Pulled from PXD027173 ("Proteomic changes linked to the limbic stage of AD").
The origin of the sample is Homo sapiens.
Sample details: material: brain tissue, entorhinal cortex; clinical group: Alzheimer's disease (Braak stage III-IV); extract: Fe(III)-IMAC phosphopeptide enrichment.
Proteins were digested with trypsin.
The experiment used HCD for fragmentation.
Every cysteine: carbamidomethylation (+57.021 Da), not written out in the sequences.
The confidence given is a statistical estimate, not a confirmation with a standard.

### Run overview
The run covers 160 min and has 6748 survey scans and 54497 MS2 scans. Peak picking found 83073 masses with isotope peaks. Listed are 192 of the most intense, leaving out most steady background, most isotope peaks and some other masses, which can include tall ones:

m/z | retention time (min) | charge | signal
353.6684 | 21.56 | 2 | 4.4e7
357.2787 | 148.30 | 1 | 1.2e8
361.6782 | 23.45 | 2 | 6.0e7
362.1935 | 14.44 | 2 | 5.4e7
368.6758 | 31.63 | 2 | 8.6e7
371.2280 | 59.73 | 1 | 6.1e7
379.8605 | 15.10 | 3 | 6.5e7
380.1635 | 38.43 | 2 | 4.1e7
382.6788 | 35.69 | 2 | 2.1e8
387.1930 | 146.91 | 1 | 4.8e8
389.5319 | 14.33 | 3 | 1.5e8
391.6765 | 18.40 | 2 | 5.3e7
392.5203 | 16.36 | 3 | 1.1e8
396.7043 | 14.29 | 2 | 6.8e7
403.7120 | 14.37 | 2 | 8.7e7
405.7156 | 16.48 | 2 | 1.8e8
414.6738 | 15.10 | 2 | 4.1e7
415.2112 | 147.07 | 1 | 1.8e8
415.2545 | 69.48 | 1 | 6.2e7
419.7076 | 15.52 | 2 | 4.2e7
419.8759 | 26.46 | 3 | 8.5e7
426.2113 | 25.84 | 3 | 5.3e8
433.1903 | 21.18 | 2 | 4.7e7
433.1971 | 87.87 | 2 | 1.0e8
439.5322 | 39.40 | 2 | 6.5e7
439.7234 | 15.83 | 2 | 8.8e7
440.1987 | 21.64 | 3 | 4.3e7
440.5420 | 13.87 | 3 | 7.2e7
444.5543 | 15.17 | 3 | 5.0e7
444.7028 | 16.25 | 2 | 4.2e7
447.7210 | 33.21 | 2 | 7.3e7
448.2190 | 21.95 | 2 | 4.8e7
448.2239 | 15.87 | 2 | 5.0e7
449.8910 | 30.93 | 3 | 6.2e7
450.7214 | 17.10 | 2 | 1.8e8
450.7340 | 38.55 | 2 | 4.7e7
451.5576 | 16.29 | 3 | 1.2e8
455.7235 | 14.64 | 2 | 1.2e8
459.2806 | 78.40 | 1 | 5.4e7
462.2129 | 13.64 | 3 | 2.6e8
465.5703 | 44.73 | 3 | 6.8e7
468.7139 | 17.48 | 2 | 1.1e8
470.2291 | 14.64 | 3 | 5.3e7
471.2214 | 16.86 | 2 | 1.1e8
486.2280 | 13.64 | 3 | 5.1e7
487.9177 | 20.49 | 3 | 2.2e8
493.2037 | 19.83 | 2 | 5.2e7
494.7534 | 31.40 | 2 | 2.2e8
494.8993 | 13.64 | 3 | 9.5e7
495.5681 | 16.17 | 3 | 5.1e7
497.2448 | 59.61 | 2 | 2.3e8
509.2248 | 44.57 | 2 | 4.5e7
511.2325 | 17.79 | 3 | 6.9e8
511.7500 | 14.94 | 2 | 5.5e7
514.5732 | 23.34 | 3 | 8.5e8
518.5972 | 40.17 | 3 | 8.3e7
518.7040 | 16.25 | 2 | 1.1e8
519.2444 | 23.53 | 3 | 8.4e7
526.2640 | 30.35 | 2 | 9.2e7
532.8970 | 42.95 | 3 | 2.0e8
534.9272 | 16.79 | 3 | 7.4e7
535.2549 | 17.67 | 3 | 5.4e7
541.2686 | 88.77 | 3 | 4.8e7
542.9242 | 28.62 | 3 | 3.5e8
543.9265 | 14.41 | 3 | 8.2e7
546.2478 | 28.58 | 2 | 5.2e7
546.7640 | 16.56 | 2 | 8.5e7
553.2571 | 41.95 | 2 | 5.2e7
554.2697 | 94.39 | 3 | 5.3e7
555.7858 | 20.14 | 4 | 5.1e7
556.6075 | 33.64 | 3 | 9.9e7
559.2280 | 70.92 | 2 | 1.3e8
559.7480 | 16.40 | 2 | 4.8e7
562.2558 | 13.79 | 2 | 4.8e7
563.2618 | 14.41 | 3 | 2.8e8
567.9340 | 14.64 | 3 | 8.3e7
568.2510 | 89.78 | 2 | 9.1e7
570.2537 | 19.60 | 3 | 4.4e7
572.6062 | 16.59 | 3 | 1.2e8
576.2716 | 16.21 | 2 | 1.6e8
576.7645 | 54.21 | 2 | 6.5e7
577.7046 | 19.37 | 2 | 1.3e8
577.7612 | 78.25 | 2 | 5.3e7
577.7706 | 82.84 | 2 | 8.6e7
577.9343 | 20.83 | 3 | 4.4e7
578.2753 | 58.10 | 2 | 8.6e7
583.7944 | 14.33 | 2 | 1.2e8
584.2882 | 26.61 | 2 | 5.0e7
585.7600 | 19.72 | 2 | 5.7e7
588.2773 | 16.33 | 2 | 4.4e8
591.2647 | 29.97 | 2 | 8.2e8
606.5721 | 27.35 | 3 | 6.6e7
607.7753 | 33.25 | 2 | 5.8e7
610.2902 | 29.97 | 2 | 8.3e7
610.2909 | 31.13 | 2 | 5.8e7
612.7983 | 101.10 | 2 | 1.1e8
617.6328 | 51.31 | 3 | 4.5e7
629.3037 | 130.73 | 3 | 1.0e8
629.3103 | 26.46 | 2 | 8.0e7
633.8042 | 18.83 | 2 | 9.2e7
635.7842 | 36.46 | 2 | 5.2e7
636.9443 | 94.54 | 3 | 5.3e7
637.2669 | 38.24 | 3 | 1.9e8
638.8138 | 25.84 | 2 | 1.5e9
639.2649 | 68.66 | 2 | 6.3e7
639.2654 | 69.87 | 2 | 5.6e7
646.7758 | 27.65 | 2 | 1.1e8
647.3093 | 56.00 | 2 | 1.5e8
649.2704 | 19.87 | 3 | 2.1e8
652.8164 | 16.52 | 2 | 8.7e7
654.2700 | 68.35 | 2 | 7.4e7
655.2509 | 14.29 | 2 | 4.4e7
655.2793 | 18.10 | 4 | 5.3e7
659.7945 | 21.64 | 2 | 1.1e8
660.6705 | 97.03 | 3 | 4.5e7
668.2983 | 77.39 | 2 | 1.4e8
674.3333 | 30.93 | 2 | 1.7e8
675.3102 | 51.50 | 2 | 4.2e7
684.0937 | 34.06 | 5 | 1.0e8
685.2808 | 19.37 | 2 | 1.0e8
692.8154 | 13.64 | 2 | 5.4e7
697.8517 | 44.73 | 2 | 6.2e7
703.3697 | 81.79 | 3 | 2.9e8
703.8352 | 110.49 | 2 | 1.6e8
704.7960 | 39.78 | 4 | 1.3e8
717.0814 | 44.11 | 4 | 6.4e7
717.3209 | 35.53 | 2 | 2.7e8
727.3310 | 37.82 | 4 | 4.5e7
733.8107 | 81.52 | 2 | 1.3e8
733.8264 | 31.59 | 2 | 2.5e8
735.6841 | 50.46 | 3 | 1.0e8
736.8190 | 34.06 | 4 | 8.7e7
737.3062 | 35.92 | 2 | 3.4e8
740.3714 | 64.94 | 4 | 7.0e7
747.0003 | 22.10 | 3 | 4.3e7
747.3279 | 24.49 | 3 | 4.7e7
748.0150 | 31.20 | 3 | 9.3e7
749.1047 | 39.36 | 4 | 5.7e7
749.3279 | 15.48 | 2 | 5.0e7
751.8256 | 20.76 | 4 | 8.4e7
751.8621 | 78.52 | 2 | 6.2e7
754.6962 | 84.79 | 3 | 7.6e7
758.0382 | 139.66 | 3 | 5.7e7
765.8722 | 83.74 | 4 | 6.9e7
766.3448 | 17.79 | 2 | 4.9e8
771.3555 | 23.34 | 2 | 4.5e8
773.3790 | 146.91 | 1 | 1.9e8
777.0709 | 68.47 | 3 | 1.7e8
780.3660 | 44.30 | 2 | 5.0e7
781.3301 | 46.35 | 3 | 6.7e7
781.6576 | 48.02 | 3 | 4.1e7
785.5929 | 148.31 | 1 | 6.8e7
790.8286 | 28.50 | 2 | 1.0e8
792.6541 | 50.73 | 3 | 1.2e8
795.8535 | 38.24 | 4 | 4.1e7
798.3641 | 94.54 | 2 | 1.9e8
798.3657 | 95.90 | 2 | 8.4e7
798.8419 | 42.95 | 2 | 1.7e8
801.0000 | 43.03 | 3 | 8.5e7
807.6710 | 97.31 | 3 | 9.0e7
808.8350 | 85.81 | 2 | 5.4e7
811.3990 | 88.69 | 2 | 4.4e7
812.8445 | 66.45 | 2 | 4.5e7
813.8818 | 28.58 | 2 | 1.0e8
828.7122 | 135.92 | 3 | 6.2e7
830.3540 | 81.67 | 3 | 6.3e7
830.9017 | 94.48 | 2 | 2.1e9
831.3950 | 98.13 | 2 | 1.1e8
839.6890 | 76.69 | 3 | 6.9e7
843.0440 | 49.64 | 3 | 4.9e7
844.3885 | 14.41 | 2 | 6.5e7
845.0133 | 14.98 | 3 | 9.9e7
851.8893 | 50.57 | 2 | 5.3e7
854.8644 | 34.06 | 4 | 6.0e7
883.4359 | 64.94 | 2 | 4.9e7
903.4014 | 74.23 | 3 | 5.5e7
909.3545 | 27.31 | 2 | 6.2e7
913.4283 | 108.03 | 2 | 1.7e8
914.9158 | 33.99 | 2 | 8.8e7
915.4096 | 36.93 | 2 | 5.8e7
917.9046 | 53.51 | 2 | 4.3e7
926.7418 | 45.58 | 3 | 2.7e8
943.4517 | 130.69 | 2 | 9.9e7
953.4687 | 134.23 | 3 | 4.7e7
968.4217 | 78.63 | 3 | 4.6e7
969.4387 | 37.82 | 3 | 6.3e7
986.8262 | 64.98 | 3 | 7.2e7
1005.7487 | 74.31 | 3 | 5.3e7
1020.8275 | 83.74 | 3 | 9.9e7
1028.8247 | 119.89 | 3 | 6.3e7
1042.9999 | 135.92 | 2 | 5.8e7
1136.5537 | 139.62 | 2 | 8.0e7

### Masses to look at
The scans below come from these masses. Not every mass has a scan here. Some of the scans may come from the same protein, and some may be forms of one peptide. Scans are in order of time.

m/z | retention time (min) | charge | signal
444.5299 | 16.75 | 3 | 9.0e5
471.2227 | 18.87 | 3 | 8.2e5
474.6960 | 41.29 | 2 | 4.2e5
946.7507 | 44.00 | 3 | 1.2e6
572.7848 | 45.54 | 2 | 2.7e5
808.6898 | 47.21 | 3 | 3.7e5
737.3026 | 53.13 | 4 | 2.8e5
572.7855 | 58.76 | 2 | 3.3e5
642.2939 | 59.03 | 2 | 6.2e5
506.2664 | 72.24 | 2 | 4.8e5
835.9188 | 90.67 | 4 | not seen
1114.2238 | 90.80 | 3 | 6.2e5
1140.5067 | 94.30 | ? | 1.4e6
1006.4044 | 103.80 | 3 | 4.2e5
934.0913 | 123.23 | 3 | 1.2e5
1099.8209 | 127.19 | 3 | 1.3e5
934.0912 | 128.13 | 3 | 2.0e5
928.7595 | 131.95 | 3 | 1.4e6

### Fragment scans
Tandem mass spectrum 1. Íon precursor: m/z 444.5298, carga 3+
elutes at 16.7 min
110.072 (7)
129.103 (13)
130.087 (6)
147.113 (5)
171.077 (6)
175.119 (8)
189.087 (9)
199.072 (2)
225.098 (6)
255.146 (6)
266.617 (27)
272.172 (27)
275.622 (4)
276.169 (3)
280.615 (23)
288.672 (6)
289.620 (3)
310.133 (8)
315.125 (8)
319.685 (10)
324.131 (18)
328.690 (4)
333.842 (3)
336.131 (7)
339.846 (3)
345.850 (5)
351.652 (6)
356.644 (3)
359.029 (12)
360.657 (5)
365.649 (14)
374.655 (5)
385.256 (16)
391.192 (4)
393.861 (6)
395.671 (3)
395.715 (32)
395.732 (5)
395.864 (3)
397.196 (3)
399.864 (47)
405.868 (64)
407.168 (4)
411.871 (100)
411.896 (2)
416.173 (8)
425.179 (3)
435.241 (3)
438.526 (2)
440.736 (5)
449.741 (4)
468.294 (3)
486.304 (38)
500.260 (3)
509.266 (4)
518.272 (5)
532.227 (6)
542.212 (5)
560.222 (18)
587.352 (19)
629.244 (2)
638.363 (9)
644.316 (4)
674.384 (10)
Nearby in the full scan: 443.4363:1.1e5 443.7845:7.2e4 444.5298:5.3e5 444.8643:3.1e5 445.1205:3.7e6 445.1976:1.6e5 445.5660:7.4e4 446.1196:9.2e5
Best hit: S(+79.97)EHSHSTTLPR 75%; SEHS(+79.97)HSTTLPR 25%
Peak labels for the first candidate: 175.119 y1, 272.172 y2, 385.256 y3, 486.304 y4, 587.352 y5, 674.384 y6, 449.741 y8++, 518.272 y9++, 345.850 y9+++, 255.146 y2-NH3, 468.294 y4-H2O, 328.690 y6-H2O++, 440.736 y8-H2O++, 509.266 y9-H2O++, 199.072 b2-H3PO4, 336.131 b3-H3PO4, 560.222 b5-H3PO4, 280.615 b5-H3PO4++, 324.131 b6-H3PO4++, 374.655 b7-H3PO4++, 425.179 b8-H3PO4++, 411.871 precursor-H3PO4+++, 438.526 precursor-H2O+++, 171.077 ST-H2O internal, 189.087 ST internal, 225.098 HS internal, 110.072 imm. H

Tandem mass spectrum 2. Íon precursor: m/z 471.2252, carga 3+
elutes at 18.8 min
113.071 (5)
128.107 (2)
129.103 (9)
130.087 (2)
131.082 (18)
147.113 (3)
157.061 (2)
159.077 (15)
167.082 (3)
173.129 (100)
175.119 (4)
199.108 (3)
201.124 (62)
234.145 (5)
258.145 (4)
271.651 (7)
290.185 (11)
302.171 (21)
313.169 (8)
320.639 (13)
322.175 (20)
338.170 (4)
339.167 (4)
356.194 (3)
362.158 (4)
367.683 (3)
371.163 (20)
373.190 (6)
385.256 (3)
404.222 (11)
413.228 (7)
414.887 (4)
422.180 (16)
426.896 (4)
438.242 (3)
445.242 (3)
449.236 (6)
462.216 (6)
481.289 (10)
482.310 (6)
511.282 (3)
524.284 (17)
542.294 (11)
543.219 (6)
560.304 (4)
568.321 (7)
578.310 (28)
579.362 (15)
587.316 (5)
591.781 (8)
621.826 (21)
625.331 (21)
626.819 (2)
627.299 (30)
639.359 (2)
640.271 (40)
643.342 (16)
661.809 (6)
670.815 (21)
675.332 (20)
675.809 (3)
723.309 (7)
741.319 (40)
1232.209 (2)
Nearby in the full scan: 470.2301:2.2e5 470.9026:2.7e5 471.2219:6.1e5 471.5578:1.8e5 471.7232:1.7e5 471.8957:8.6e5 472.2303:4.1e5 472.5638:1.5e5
Best hit: ASAGRLT(+79.97)PESQSK 99%
Peak labels: 147.113 y1, 234.145 y2, 449.236 y4, 675.332 y6, 338.170 y6++, 591.781 y10++, 627.299 y11++, 670.815 y12++, 159.077 b2, 129.103 y1-H2O, 130.087 y1-NH3, 578.310 y11-H3PO4++, 621.826 y12-H3PO4++, 661.809 y12-H2O++, 639.359 b7-H3PO4, 131.082 a2

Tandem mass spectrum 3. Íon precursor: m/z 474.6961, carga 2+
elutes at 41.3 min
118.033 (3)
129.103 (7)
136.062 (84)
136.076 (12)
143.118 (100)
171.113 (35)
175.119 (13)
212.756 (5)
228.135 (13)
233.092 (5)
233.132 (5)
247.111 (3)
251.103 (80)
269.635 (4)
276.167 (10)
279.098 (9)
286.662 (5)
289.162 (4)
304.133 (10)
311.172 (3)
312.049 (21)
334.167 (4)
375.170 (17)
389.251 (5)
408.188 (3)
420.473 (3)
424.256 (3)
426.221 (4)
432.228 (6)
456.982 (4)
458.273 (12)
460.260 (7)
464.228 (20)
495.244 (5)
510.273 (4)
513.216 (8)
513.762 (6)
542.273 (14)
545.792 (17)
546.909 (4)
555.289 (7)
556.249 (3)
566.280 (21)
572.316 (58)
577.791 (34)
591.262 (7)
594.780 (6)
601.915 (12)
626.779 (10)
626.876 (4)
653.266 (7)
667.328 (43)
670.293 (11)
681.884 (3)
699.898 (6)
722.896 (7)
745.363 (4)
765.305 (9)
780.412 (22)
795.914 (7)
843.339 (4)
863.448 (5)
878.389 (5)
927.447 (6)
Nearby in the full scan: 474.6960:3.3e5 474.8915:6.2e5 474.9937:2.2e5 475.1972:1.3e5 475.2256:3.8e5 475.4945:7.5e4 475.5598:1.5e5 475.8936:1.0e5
Best hit: DYNS(+79.97)LTR 99%
Peak labels: 175.119 y1, 276.167 y2, 389.251 y3, 556.249 y4, 670.293 y5, 279.098 b2, 458.273 y4-H3PO4, 572.316 y5-H3PO4, 653.266 y5-NH3, 286.662 y5-H3PO4++, 251.103 a2, 136.076 imm. Y

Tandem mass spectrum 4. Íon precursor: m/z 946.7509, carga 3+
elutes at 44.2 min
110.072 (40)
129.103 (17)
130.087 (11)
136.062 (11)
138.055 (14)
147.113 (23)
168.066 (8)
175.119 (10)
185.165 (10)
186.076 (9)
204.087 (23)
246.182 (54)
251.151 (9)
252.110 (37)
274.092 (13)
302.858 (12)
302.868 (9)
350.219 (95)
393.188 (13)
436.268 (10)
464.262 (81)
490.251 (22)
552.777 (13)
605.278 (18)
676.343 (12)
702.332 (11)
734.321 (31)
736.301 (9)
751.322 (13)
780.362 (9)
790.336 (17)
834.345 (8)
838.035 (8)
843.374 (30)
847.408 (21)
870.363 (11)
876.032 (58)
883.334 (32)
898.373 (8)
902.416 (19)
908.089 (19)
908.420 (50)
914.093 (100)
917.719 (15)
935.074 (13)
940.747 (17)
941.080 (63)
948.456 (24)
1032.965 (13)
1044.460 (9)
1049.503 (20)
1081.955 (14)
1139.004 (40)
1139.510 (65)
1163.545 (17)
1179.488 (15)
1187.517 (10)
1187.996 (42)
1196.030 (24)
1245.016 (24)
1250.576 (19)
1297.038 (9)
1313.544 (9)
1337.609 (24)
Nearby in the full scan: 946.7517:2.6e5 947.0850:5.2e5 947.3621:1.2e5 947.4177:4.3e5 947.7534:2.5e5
Best hit: VIHNPDGNKES(+79.97)TESSNTTIEDEDVK 80%; VIHNPDGNKEST(+79.97)ESSNTTIEDEDVK 20%
Peak labels for the first candidate: 147.113 y1, 246.182 y2, 490.251 y4, 605.278 y5, 734.321 y6, 948.456 y8, 1049.503 y9, 1163.545 y10, 1250.576 y11, 1337.609 y12, 1081.955 y19++, 1187.996 y21++, 1245.016 y22++, 1313.544 y23++, 876.032 y23+++, 350.219 b3, 464.262 b4, 676.343 b6, 847.408 b8, 552.777 b10++, 751.322 b13++, 1297.038 b23++, 129.103 y1-H2O, 130.087 y1-NH3, 1032.965 y19-H3PO4++, 1139.004 y21-H3PO4++, 1179.488 y21-NH3++, 1196.030 y22-H3PO4++, 702.332 b13-H3PO4++, 1044.460 b19-NH3++, 185.165 a2, 436.268 a4, 914.093 precursor-H3PO4+++, 940.747 precursor-H2O+++, 941.080 precursor-NH3+++, 251.151 IH internal, 252.110 HN internal, 110.072 imm. H, 1139.510 y21-H3PO4++ iso1

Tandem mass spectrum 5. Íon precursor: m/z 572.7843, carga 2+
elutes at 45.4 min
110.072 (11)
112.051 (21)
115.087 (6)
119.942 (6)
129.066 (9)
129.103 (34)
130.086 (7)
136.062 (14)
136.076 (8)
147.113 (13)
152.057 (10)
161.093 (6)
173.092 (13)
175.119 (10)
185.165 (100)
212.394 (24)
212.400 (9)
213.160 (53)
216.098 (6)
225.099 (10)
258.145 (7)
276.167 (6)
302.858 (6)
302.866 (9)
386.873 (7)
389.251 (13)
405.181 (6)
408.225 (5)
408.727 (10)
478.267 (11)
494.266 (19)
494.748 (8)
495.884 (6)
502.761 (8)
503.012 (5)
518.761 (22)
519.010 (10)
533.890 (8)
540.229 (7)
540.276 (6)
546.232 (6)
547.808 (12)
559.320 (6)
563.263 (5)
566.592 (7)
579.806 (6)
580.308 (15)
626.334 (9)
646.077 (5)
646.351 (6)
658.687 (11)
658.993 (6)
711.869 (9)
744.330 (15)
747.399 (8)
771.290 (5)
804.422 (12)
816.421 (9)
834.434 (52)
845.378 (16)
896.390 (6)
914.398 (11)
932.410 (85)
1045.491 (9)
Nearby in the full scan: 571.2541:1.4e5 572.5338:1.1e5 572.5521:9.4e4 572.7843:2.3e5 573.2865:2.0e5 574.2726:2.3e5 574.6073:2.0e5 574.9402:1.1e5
Best hit: VLSTSS(+79.97)TLTR 60%; VLSTSST(+79.97)LTR 25%; VLSTS(+79.97)STLTR 15%
Peak labels for the first candidate: 175.119 y1, 276.167 y2, 389.251 y3, 744.330 y6, 845.378 y7, 932.410 y8, 1045.491 y9, 213.160 b2, 559.320 y5-H3PO4, 646.351 y6-H3PO4, 747.399 y7-H3PO4, 834.434 y8-H3PO4, 914.398 y8-H2O, 185.165 a2

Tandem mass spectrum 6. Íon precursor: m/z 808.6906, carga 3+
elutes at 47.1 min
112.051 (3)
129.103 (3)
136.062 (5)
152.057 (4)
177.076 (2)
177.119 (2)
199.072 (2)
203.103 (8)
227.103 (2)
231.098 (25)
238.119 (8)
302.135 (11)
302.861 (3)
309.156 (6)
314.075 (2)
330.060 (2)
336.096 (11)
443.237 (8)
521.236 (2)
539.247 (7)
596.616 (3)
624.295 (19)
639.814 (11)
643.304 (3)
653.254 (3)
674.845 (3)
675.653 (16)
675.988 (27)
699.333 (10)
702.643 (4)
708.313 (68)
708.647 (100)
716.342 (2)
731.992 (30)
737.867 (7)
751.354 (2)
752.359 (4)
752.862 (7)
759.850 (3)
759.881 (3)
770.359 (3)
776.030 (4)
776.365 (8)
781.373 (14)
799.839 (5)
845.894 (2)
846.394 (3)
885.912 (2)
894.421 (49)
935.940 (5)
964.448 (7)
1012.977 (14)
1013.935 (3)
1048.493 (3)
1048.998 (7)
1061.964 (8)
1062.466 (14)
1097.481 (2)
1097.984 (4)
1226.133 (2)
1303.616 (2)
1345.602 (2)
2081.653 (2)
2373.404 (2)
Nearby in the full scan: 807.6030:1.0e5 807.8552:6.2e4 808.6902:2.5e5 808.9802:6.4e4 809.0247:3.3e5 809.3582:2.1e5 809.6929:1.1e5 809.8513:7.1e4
Best hit: TEAPGT(+79.97)PEGPEPERPSPGDGNPR 90%
Peak labels: 443.237 y4, 639.814 y12++, 752.862 y14++, 781.373 y15++, 845.894 y16++, 894.421 y17++, 1061.964 y20++, 708.313 y20+++, 1097.481 y21++, 731.992 y21+++, 231.098 b2, 302.135 b3, 885.912 y17-NH3++, 935.940 y18-H3PO4++, 964.448 y19-H3PO4++, 1012.977 y20-H3PO4++, 1048.493 y21-H3PO4++, 539.247 b6-H3PO4, 203.103 a2, 776.030 precursor-H3PO4+++, 336.096 PGT(+79.97) internal, 708.647 y20+++ iso1, 776.365 precursor-H3PO4+++ iso1, 846.394 y16++ iso1, 1048.998 y21-H3PO4++ iso1, 1062.466 y20++ iso1, 1097.984 y21++ iso1

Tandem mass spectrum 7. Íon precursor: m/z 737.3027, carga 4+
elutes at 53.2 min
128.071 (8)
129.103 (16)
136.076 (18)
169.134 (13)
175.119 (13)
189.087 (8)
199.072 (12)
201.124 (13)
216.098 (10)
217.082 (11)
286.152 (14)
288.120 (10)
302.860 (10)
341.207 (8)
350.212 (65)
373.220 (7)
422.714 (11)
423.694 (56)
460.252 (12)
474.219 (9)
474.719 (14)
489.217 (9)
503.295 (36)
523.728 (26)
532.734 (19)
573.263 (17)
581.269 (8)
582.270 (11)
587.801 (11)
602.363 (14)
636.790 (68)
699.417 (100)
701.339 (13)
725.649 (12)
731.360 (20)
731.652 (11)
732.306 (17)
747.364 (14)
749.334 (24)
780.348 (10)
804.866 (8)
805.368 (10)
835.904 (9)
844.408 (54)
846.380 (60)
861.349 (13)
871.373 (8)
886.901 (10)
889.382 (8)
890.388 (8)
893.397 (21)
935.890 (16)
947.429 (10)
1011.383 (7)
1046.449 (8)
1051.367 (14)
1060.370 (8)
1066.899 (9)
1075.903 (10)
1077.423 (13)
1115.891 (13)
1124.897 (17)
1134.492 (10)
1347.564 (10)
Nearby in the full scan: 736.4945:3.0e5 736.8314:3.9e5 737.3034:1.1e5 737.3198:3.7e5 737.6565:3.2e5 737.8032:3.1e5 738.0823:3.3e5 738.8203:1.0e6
Best hit: KDEETEESEYDS(+79.97)EHENSEPVTNIR 45%; KDEETEESEYDSEHENS(+79.97)EPVTNIR 40%
Peak labels for the first candidate: 175.119 y1, 503.295 y4, 602.363 y5, 699.417 y6, 350.212 y6++, 732.306 b6, 861.349 b7, 1077.423 b9, 341.207 y6-H2O++, 804.866 y14-H3PO4++, 1051.367 b17-NH3++, 136.076 imm. Y, 805.368 y14-H3PO4++ iso1

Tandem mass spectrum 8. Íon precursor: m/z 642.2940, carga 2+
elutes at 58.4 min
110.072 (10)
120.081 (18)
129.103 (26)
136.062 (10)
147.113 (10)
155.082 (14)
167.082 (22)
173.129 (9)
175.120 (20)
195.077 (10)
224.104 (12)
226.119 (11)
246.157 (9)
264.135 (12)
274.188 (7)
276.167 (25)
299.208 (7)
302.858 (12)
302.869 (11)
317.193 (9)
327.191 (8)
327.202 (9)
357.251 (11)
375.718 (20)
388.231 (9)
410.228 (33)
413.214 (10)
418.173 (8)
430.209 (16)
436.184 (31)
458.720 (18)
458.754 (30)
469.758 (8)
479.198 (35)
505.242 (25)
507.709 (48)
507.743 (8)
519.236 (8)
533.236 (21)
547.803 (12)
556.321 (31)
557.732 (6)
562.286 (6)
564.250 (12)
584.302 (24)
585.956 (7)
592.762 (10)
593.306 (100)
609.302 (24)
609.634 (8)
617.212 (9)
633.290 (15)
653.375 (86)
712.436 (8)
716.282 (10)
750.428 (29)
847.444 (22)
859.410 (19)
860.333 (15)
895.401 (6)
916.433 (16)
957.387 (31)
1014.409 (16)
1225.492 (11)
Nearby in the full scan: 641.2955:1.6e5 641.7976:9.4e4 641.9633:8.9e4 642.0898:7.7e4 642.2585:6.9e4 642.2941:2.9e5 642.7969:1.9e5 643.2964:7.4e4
Best hit: VGIGPGSVCT(+79.97)TR 85%; VGIGPGSVCTT(+79.97)R 15%
Peak labels for the first candidate: 175.120 y1, 276.167 y2, 617.212 y4, 716.282 y5, 860.333 y7, 957.387 y8, 479.198 y8++, 1014.409 y9, 507.709 y9++, 564.250 y10++, 592.762 y11++, 327.202 b4, 519.236 y4-H3PO4, 859.410 y8-H3PO4, 430.209 y8-H3PO4++, 916.433 y9-H3PO4, 458.720 y9-H3PO4++, 129.103 a2, 299.208 a4, 593.306 precursor-H3PO4++, 633.290 precursor-H2O++

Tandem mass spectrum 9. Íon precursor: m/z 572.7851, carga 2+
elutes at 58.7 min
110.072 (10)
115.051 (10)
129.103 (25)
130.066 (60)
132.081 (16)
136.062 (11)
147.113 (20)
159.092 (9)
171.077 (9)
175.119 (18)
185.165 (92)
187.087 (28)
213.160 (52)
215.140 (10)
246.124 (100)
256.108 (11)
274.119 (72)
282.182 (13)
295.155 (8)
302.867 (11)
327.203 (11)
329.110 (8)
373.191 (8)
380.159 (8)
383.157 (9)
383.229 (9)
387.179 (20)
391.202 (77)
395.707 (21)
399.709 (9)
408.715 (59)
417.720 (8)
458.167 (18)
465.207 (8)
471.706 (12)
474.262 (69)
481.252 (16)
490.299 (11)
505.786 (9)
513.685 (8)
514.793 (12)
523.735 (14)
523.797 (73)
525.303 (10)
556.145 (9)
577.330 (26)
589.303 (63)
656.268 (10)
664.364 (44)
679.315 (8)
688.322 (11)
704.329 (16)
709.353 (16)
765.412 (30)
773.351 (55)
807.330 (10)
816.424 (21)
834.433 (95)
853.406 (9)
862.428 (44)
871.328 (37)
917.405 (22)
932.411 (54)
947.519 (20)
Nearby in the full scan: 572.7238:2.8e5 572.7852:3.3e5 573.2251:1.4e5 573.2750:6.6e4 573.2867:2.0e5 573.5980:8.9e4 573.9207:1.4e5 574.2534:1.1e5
Best hit: VLS(+79.97)TSSTLTR 99%
Peak labels: 175.119 y1, 490.299 y4, 577.330 y5, 664.364 y6, 765.412 y7, 932.411 y8, 213.160 b2, 380.159 b3, 834.433 y8-H3PO4, 417.720 y8-H3PO4++, 947.519 y9-H3PO4, 474.262 y9-H3PO4++, 282.182 b3-H3PO4, 383.229 b4-H3PO4, 185.165 a2, 523.797 precursor-H3PO4++

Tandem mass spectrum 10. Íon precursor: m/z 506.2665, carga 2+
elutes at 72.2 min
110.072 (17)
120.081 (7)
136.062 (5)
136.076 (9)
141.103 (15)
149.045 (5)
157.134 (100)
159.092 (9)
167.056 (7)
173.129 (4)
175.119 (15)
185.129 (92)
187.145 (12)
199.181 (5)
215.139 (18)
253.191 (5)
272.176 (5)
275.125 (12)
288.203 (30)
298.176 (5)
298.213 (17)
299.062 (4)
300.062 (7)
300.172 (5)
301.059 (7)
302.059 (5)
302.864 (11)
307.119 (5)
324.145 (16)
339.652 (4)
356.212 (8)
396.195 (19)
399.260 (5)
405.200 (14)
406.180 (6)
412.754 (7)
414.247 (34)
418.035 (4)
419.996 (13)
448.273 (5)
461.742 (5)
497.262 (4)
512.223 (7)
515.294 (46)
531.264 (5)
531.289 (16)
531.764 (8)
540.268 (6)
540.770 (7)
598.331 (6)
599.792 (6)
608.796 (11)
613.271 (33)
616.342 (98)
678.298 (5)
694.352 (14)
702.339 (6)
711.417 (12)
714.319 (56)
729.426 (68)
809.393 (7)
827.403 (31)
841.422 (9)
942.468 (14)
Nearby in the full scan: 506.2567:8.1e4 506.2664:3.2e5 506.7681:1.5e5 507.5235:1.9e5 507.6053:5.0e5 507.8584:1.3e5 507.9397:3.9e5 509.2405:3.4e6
Best hit: ALLTTGS(+79.97)LR 99%
Peak labels: 175.119 y1, 288.203 y2, 512.223 y4, 613.271 y5, 714.319 y6, 827.403 y7, 185.129 b2, 298.213 b3, 399.260 b4, 414.247 y4-H3PO4, 515.294 y5-H3PO4, 616.342 y6-H3PO4, 729.426 y7-H3PO4, 809.393 y7-H2O, 405.200 y7-H2O++, 461.742 y8-H2O++, 157.134 a2, 497.262 precursor-H2O++, 187.145 LT-CO internal, 215.139 LT internal

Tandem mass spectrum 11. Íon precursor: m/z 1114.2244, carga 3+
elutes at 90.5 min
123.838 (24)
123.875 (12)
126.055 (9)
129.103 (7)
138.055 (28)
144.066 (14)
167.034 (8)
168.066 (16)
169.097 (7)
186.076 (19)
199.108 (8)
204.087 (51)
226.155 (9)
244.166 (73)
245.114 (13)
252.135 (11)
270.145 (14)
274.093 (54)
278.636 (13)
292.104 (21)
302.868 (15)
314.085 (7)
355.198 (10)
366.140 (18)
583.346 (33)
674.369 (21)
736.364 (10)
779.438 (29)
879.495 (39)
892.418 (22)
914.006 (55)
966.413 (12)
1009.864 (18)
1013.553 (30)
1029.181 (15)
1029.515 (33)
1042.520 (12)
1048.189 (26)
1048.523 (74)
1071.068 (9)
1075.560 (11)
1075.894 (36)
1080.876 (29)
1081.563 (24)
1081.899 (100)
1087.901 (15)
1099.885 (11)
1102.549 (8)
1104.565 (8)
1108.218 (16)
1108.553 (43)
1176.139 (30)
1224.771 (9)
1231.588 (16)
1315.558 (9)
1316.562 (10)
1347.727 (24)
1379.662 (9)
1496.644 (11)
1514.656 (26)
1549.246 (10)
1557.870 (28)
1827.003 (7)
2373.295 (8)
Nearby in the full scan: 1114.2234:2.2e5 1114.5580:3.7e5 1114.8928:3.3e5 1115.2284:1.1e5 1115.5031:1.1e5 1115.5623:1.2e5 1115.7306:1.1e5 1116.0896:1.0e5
Best hit: TPGPPSAQSS(+79.97)PIDAQPATPLPQKDPAQPLEPK 65%; TPGPPSAQS(+79.97)SPIDAQPATPLPQKDPAQPLEPK 20%
Peak labels for the first candidate: 244.166 y2, 583.346 y5, 879.495 y8, 1347.727 y12, 674.369 y12++, 1557.870 y14, 779.438 y14++, 1827.003 y17, 914.006 y17++, 1013.553 y19++, 1071.068 y20++, 1176.139 y22++, 1029.181 y29+++, 1048.189 y30+++, 199.108 b2, 736.364 b8, 1315.558 b13, 1514.656 b15, 1231.588 b24++, 1379.662 b27++, 1549.246 b30++, 129.103 y1-H2O, 226.155 y2-H2O, 355.198 y3-H2O, 892.418 b10-H3PO4, 1102.549 b12-H3PO4, 1496.644 b15-H2O, 1081.563 precursor-H3PO4+++, 1108.218 precursor-H2O+++, 1108.553 precursor-NH3+++, 169.097 PA internal, 252.135 PGP internal, 270.145 PAT internal, 1029.515 y29+++ iso1, 1048.523 y30+++ iso1, 1316.562 b13 iso1

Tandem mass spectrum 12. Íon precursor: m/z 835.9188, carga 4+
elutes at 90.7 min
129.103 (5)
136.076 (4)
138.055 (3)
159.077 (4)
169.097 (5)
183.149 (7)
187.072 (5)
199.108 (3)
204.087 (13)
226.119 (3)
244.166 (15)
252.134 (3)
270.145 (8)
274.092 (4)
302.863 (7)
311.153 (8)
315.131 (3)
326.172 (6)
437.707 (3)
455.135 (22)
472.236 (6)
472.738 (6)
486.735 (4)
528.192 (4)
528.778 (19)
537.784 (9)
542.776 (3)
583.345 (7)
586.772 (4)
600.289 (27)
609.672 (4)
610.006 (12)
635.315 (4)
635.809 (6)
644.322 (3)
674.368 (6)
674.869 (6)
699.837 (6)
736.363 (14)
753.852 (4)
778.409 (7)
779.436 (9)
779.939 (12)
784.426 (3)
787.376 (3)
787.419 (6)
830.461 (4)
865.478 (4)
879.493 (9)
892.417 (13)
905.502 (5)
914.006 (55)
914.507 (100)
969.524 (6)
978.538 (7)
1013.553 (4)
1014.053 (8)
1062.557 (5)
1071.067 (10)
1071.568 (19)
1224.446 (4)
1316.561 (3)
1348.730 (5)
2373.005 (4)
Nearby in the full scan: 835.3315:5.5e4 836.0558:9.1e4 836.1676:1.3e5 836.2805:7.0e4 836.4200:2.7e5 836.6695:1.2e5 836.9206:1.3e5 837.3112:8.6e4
Best hit: TPGPPSAQSS(+79.97)PIDAQPATPLPQKDPAQPLEPK 70%; TPGPPSAQS(+79.97)SPIDAQPATPLPQKDPAQPLEPK 15%
Peak labels for the first candidate: 244.166 y2, 583.345 y5, 879.493 y8, 674.368 y12++, 779.436 y14++, 865.478 y16++, 914.006 y17++, 609.672 y17+++, 1013.553 y19++, 1071.067 y20++, 784.426 y22+++, 199.108 b2, 736.363 b8, 129.103 y1-H2O, 969.524 y18-NH3++, 1062.557 y20-NH3++, 892.417 b10-H3PO4, 252.134 PGP internal, 270.145 PAT internal, 315.131 DAQ internal, 326.172 PID internal, 674.869 y12++ iso1, 779.939 y14++ iso1, 914.507 y17++ iso1, 1014.053 y19++ iso1, 1071.568 y20++ iso1

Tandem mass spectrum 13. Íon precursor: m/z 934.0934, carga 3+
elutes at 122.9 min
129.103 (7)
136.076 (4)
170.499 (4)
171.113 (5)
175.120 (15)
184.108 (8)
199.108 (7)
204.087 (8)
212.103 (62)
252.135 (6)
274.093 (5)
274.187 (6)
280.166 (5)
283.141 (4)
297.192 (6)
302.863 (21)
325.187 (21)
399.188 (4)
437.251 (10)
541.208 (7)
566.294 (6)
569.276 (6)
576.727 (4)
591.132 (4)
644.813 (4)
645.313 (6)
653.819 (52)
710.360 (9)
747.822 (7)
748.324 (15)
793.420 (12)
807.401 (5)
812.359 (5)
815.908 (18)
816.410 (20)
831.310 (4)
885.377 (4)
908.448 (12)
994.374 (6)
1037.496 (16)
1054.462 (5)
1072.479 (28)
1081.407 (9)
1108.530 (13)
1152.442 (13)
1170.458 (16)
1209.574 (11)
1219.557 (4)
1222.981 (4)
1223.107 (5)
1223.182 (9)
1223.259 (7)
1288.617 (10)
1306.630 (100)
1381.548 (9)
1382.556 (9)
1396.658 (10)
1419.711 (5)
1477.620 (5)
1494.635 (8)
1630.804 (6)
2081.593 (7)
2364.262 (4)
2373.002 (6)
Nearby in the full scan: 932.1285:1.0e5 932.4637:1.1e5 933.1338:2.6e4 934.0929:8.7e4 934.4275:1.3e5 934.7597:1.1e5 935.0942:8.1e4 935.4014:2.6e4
Best hit: YPS(+79.97)PPM(+15.99)GSVSAPNLPTAEDNLEYVR 90%; YPSPPM(+15.99)GS(+79.97)VSAPNLPTAEDNLEYVR 10%
Peak labels for the first candidate: 175.120 y1, 274.187 y2, 437.251 y3, 566.294 y4, 793.420 y6, 908.448 y7, 1037.496 y8, 1108.530 y9, 1209.574 y10, 1306.630 y11, 653.819 y11++, 1419.711 y12, 710.360 y12++, 1630.804 y14, 815.908 y14++, 1170.458 b11, 1381.548 b13, 1494.635 b14, 1288.617 y11-H2O, 644.813 y11-H2O++, 807.401 y14-NH3++, 994.374 b9-H2O, 1081.407 b10-H2O, 1072.479 b11-H3PO4, 1152.442 b11-H2O, 1396.658 b14-H3PO4, 1477.620 b14-NH3, 171.113 PT-CO internal, 184.108 PN-CO internal, 199.108 PT internal, 212.103 PN internal, 283.141 APN internal, 325.187 PNL internal, 399.188 PTAE internal, 136.076 imm. Y, 816.410 y14++ iso1, 1382.556 b13 iso1

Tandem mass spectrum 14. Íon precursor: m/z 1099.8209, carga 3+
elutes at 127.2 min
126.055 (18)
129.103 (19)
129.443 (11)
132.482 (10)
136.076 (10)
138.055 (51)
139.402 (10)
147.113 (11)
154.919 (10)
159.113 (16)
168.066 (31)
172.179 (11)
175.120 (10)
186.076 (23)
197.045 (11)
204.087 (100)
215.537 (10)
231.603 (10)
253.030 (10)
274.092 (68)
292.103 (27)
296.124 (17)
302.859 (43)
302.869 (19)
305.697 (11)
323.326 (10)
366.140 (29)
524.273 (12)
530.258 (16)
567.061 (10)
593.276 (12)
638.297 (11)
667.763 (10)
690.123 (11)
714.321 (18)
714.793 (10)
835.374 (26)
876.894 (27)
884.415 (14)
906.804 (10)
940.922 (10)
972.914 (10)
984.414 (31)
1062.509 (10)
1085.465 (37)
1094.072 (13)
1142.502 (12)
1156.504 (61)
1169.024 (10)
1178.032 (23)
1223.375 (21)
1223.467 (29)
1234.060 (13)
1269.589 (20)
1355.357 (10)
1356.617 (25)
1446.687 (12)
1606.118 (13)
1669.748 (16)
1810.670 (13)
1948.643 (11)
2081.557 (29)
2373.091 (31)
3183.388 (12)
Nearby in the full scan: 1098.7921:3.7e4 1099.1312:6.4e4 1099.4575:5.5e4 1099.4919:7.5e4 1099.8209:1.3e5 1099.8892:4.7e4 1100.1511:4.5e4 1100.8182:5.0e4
Best hit: SVNSGTWIASNSELT(+79.97)PSESLATTDDETFEK with an M+1 precursor 80%
Peak labels: 147.113 y1, 524.273 y4, 984.414 y8, 1085.465 y9, 1156.504 y10, 1269.589 y11, 1356.617 y12, 1669.748 y15, 835.374 y15++, 1446.687 b14, 129.103 y1-H2O, 876.894 y16-H3PO4++, 714.321 b7-H2O, 159.113 a2

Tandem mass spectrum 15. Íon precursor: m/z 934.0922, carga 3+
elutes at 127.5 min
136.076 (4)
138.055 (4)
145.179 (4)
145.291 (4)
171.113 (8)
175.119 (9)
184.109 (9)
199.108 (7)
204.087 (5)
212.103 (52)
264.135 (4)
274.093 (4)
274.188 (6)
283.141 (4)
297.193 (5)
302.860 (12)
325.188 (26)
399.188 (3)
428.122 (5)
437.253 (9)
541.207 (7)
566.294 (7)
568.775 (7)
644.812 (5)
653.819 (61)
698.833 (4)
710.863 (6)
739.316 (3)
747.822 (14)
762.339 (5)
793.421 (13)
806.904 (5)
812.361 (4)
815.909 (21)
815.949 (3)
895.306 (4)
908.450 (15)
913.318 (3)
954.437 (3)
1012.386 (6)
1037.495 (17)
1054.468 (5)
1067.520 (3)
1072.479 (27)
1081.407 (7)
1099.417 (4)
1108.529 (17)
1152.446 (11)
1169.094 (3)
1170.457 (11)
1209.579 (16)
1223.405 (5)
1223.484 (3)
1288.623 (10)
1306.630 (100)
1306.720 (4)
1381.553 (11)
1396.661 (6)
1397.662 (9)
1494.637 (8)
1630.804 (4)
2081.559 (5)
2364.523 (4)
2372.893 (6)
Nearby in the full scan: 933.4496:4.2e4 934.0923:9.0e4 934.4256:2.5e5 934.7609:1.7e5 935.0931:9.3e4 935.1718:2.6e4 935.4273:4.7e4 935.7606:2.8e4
The same precursor as scan 13, but 5 min later. The peaks in common include that scan's y7, y8, y9, y10, y11, y11++, y14 and y14++.
Best hit: YPS(+79.97)PPM(+15.99)GSVSAPNLPTAEDNLEYVR 95%
Peak labels: 175.119 y1, 274.188 y2, 437.253 y3, 566.294 y4, 793.421 y6, 908.450 y7, 1037.495 y8, 1108.529 y9, 1209.579 y10, 1306.630 y11, 653.819 y11++, 1630.804 y14, 815.909 y14++, 428.122 b3, 913.318 b8, 1012.386 b9, 1099.417 b10, 1170.457 b11, 1381.553 b13, 1494.637 b14, 1288.623 y11-H2O, 644.812 y11-H2O++, 806.904 y14-H2O++, 895.306 b8-H2O, 1081.407 b10-H2O, 1072.479 b11-H3PO4, 1152.446 b11-H2O, 1396.661 b14-H3PO4, 171.113 PT-CO internal, 184.109 PN-CO internal, 199.108 PT internal, 212.103 PN internal, 283.141 APN internal, 325.188 PNL internal, 399.188 PTAE internal, 136.076 imm. Y, 1397.662 b14-H3PO4 iso1

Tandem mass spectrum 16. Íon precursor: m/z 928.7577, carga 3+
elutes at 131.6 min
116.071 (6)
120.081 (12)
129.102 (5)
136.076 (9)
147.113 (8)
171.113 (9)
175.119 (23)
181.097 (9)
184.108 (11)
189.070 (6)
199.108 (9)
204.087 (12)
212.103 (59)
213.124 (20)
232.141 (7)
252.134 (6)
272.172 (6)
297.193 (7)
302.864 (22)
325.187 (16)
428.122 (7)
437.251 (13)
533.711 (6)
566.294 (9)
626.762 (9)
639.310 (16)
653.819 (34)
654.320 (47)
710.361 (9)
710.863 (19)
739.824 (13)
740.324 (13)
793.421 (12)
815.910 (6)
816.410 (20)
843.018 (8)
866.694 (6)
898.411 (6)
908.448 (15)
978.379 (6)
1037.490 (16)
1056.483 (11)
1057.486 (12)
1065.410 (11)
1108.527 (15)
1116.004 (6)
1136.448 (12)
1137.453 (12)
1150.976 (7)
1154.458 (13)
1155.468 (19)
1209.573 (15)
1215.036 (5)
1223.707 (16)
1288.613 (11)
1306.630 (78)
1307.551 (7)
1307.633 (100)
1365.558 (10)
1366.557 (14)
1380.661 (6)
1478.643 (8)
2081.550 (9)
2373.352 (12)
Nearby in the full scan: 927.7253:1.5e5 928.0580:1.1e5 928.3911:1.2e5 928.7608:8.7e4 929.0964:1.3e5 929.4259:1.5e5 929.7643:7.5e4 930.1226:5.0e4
Compared with scan 15, the neutral mass is about 16.00 Da lighter. Recurring here: scan 15's y6, y7, y8, y9, y10, y11, y11++ and y14++. Moved by the same mass: that scan's b11 to 1154.458, b13 to 1365.558, b14 to 1478.643.
Best hit: YPS(+79.97)PPMGSVSAPNLPTAEDNLEYVR 98%
Peak labels: 175.119 y1, 437.251 y3, 566.294 y4, 793.421 y6, 908.448 y7, 1037.490 y8, 1108.527 y9, 1209.573 y10, 1306.630 y11, 653.819 y11++, 710.361 y12++, 815.910 y14++, 428.122 b3, 1154.458 b11, 1365.558 b13, 1478.643 b14, 1288.613 y11-H2O, 898.411 b9-H3PO4, 978.379 b9-H2O, 1065.410 b10-H2O, 1056.483 b11-H3PO4, 1136.448 b11-H2O, 1380.661 b14-H3PO4, 325.187 PNL internal, 136.076 imm. Y, 654.320 y11++ iso1, 1057.486 b11-H3PO4 iso1, 1137.453 b11-H2O iso1, 1155.468 b11 iso1, 1307.633 y11 iso1, 1366.557 b13 iso1

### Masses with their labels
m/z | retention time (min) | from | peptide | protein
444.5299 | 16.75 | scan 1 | S(+79.97)EHSHSTTLPR (site uncertain) | ITGB4
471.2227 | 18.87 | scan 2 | ASAGRLT(+79.97)PESQSK | SYNJ1
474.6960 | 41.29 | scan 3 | DYNS(+79.97)LTR | ITGB4
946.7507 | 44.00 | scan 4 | VIHNPDGNKES(+79.97)TESSNTTIEDEDVK (site uncertain) | CAMK2D (or a close relative)
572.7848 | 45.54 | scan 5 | VLSTSS(+79.97)TLTR (site uncertain) | ITGB4
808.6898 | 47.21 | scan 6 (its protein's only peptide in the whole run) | TEAPGT(+79.97)PEGPEPERPSPGDGNPR | SLC12A7 (rests on one peptide)
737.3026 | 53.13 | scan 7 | KDEETEESEYDS(+79.97)EHENSEPVTNIR (site uncertain) | PCM1
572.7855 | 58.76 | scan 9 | VLS(+79.97)TSSTLTR | ITGB4
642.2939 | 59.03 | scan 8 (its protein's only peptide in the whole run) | VGIGPGSVCT(+79.97)TR (site uncertain) | GMPR2 (rests on one peptide)
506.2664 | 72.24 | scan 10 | ALLTTGS(+79.97)LR | SYNJ1
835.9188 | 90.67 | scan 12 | TPGPPSAQSS(+79.97)PIDAQPATPLPQKDPAQPLEPK (site uncertain) | SYNJ1
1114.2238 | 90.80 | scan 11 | TPGPPSAQSS(+79.97)PIDAQPATPLPQKDPAQPLEPK (site uncertain) | SYNJ1
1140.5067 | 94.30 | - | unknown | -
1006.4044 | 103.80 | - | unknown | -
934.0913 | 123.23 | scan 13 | YPS(+79.97)PPM(+15.99)GSVSAPNLPTAEDNLEYVR (site uncertain) | CRKL
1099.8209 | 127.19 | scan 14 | SVNSGTWIASNSELT(+79.97)PSESLATTDDETFEK with an M+1 precursor (uncertain) | PCM1, if the peptide is right
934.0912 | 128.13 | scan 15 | YPS(+79.97)PPM(+15.99)GSVSAPNLPTAEDNLEYVR | CRKL
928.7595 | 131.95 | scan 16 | YPS(+79.97)PPMGSVSAPNLPTAEDNLEYVR | CRKL

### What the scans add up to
- Scans 1, 3, 5 and 9: 3 peptides of Integrin beta-4 (ITGB4, P16144). These scans cover residues 1481-1508 of its 1822 residues.
- Scans 2, 10, 11 and 12: 3 peptides of Synaptojanin-1 (SYNJ1, O43426). These scans cover residues 495-503, 1075-1106 and 1214-1226 of its 1573 residues.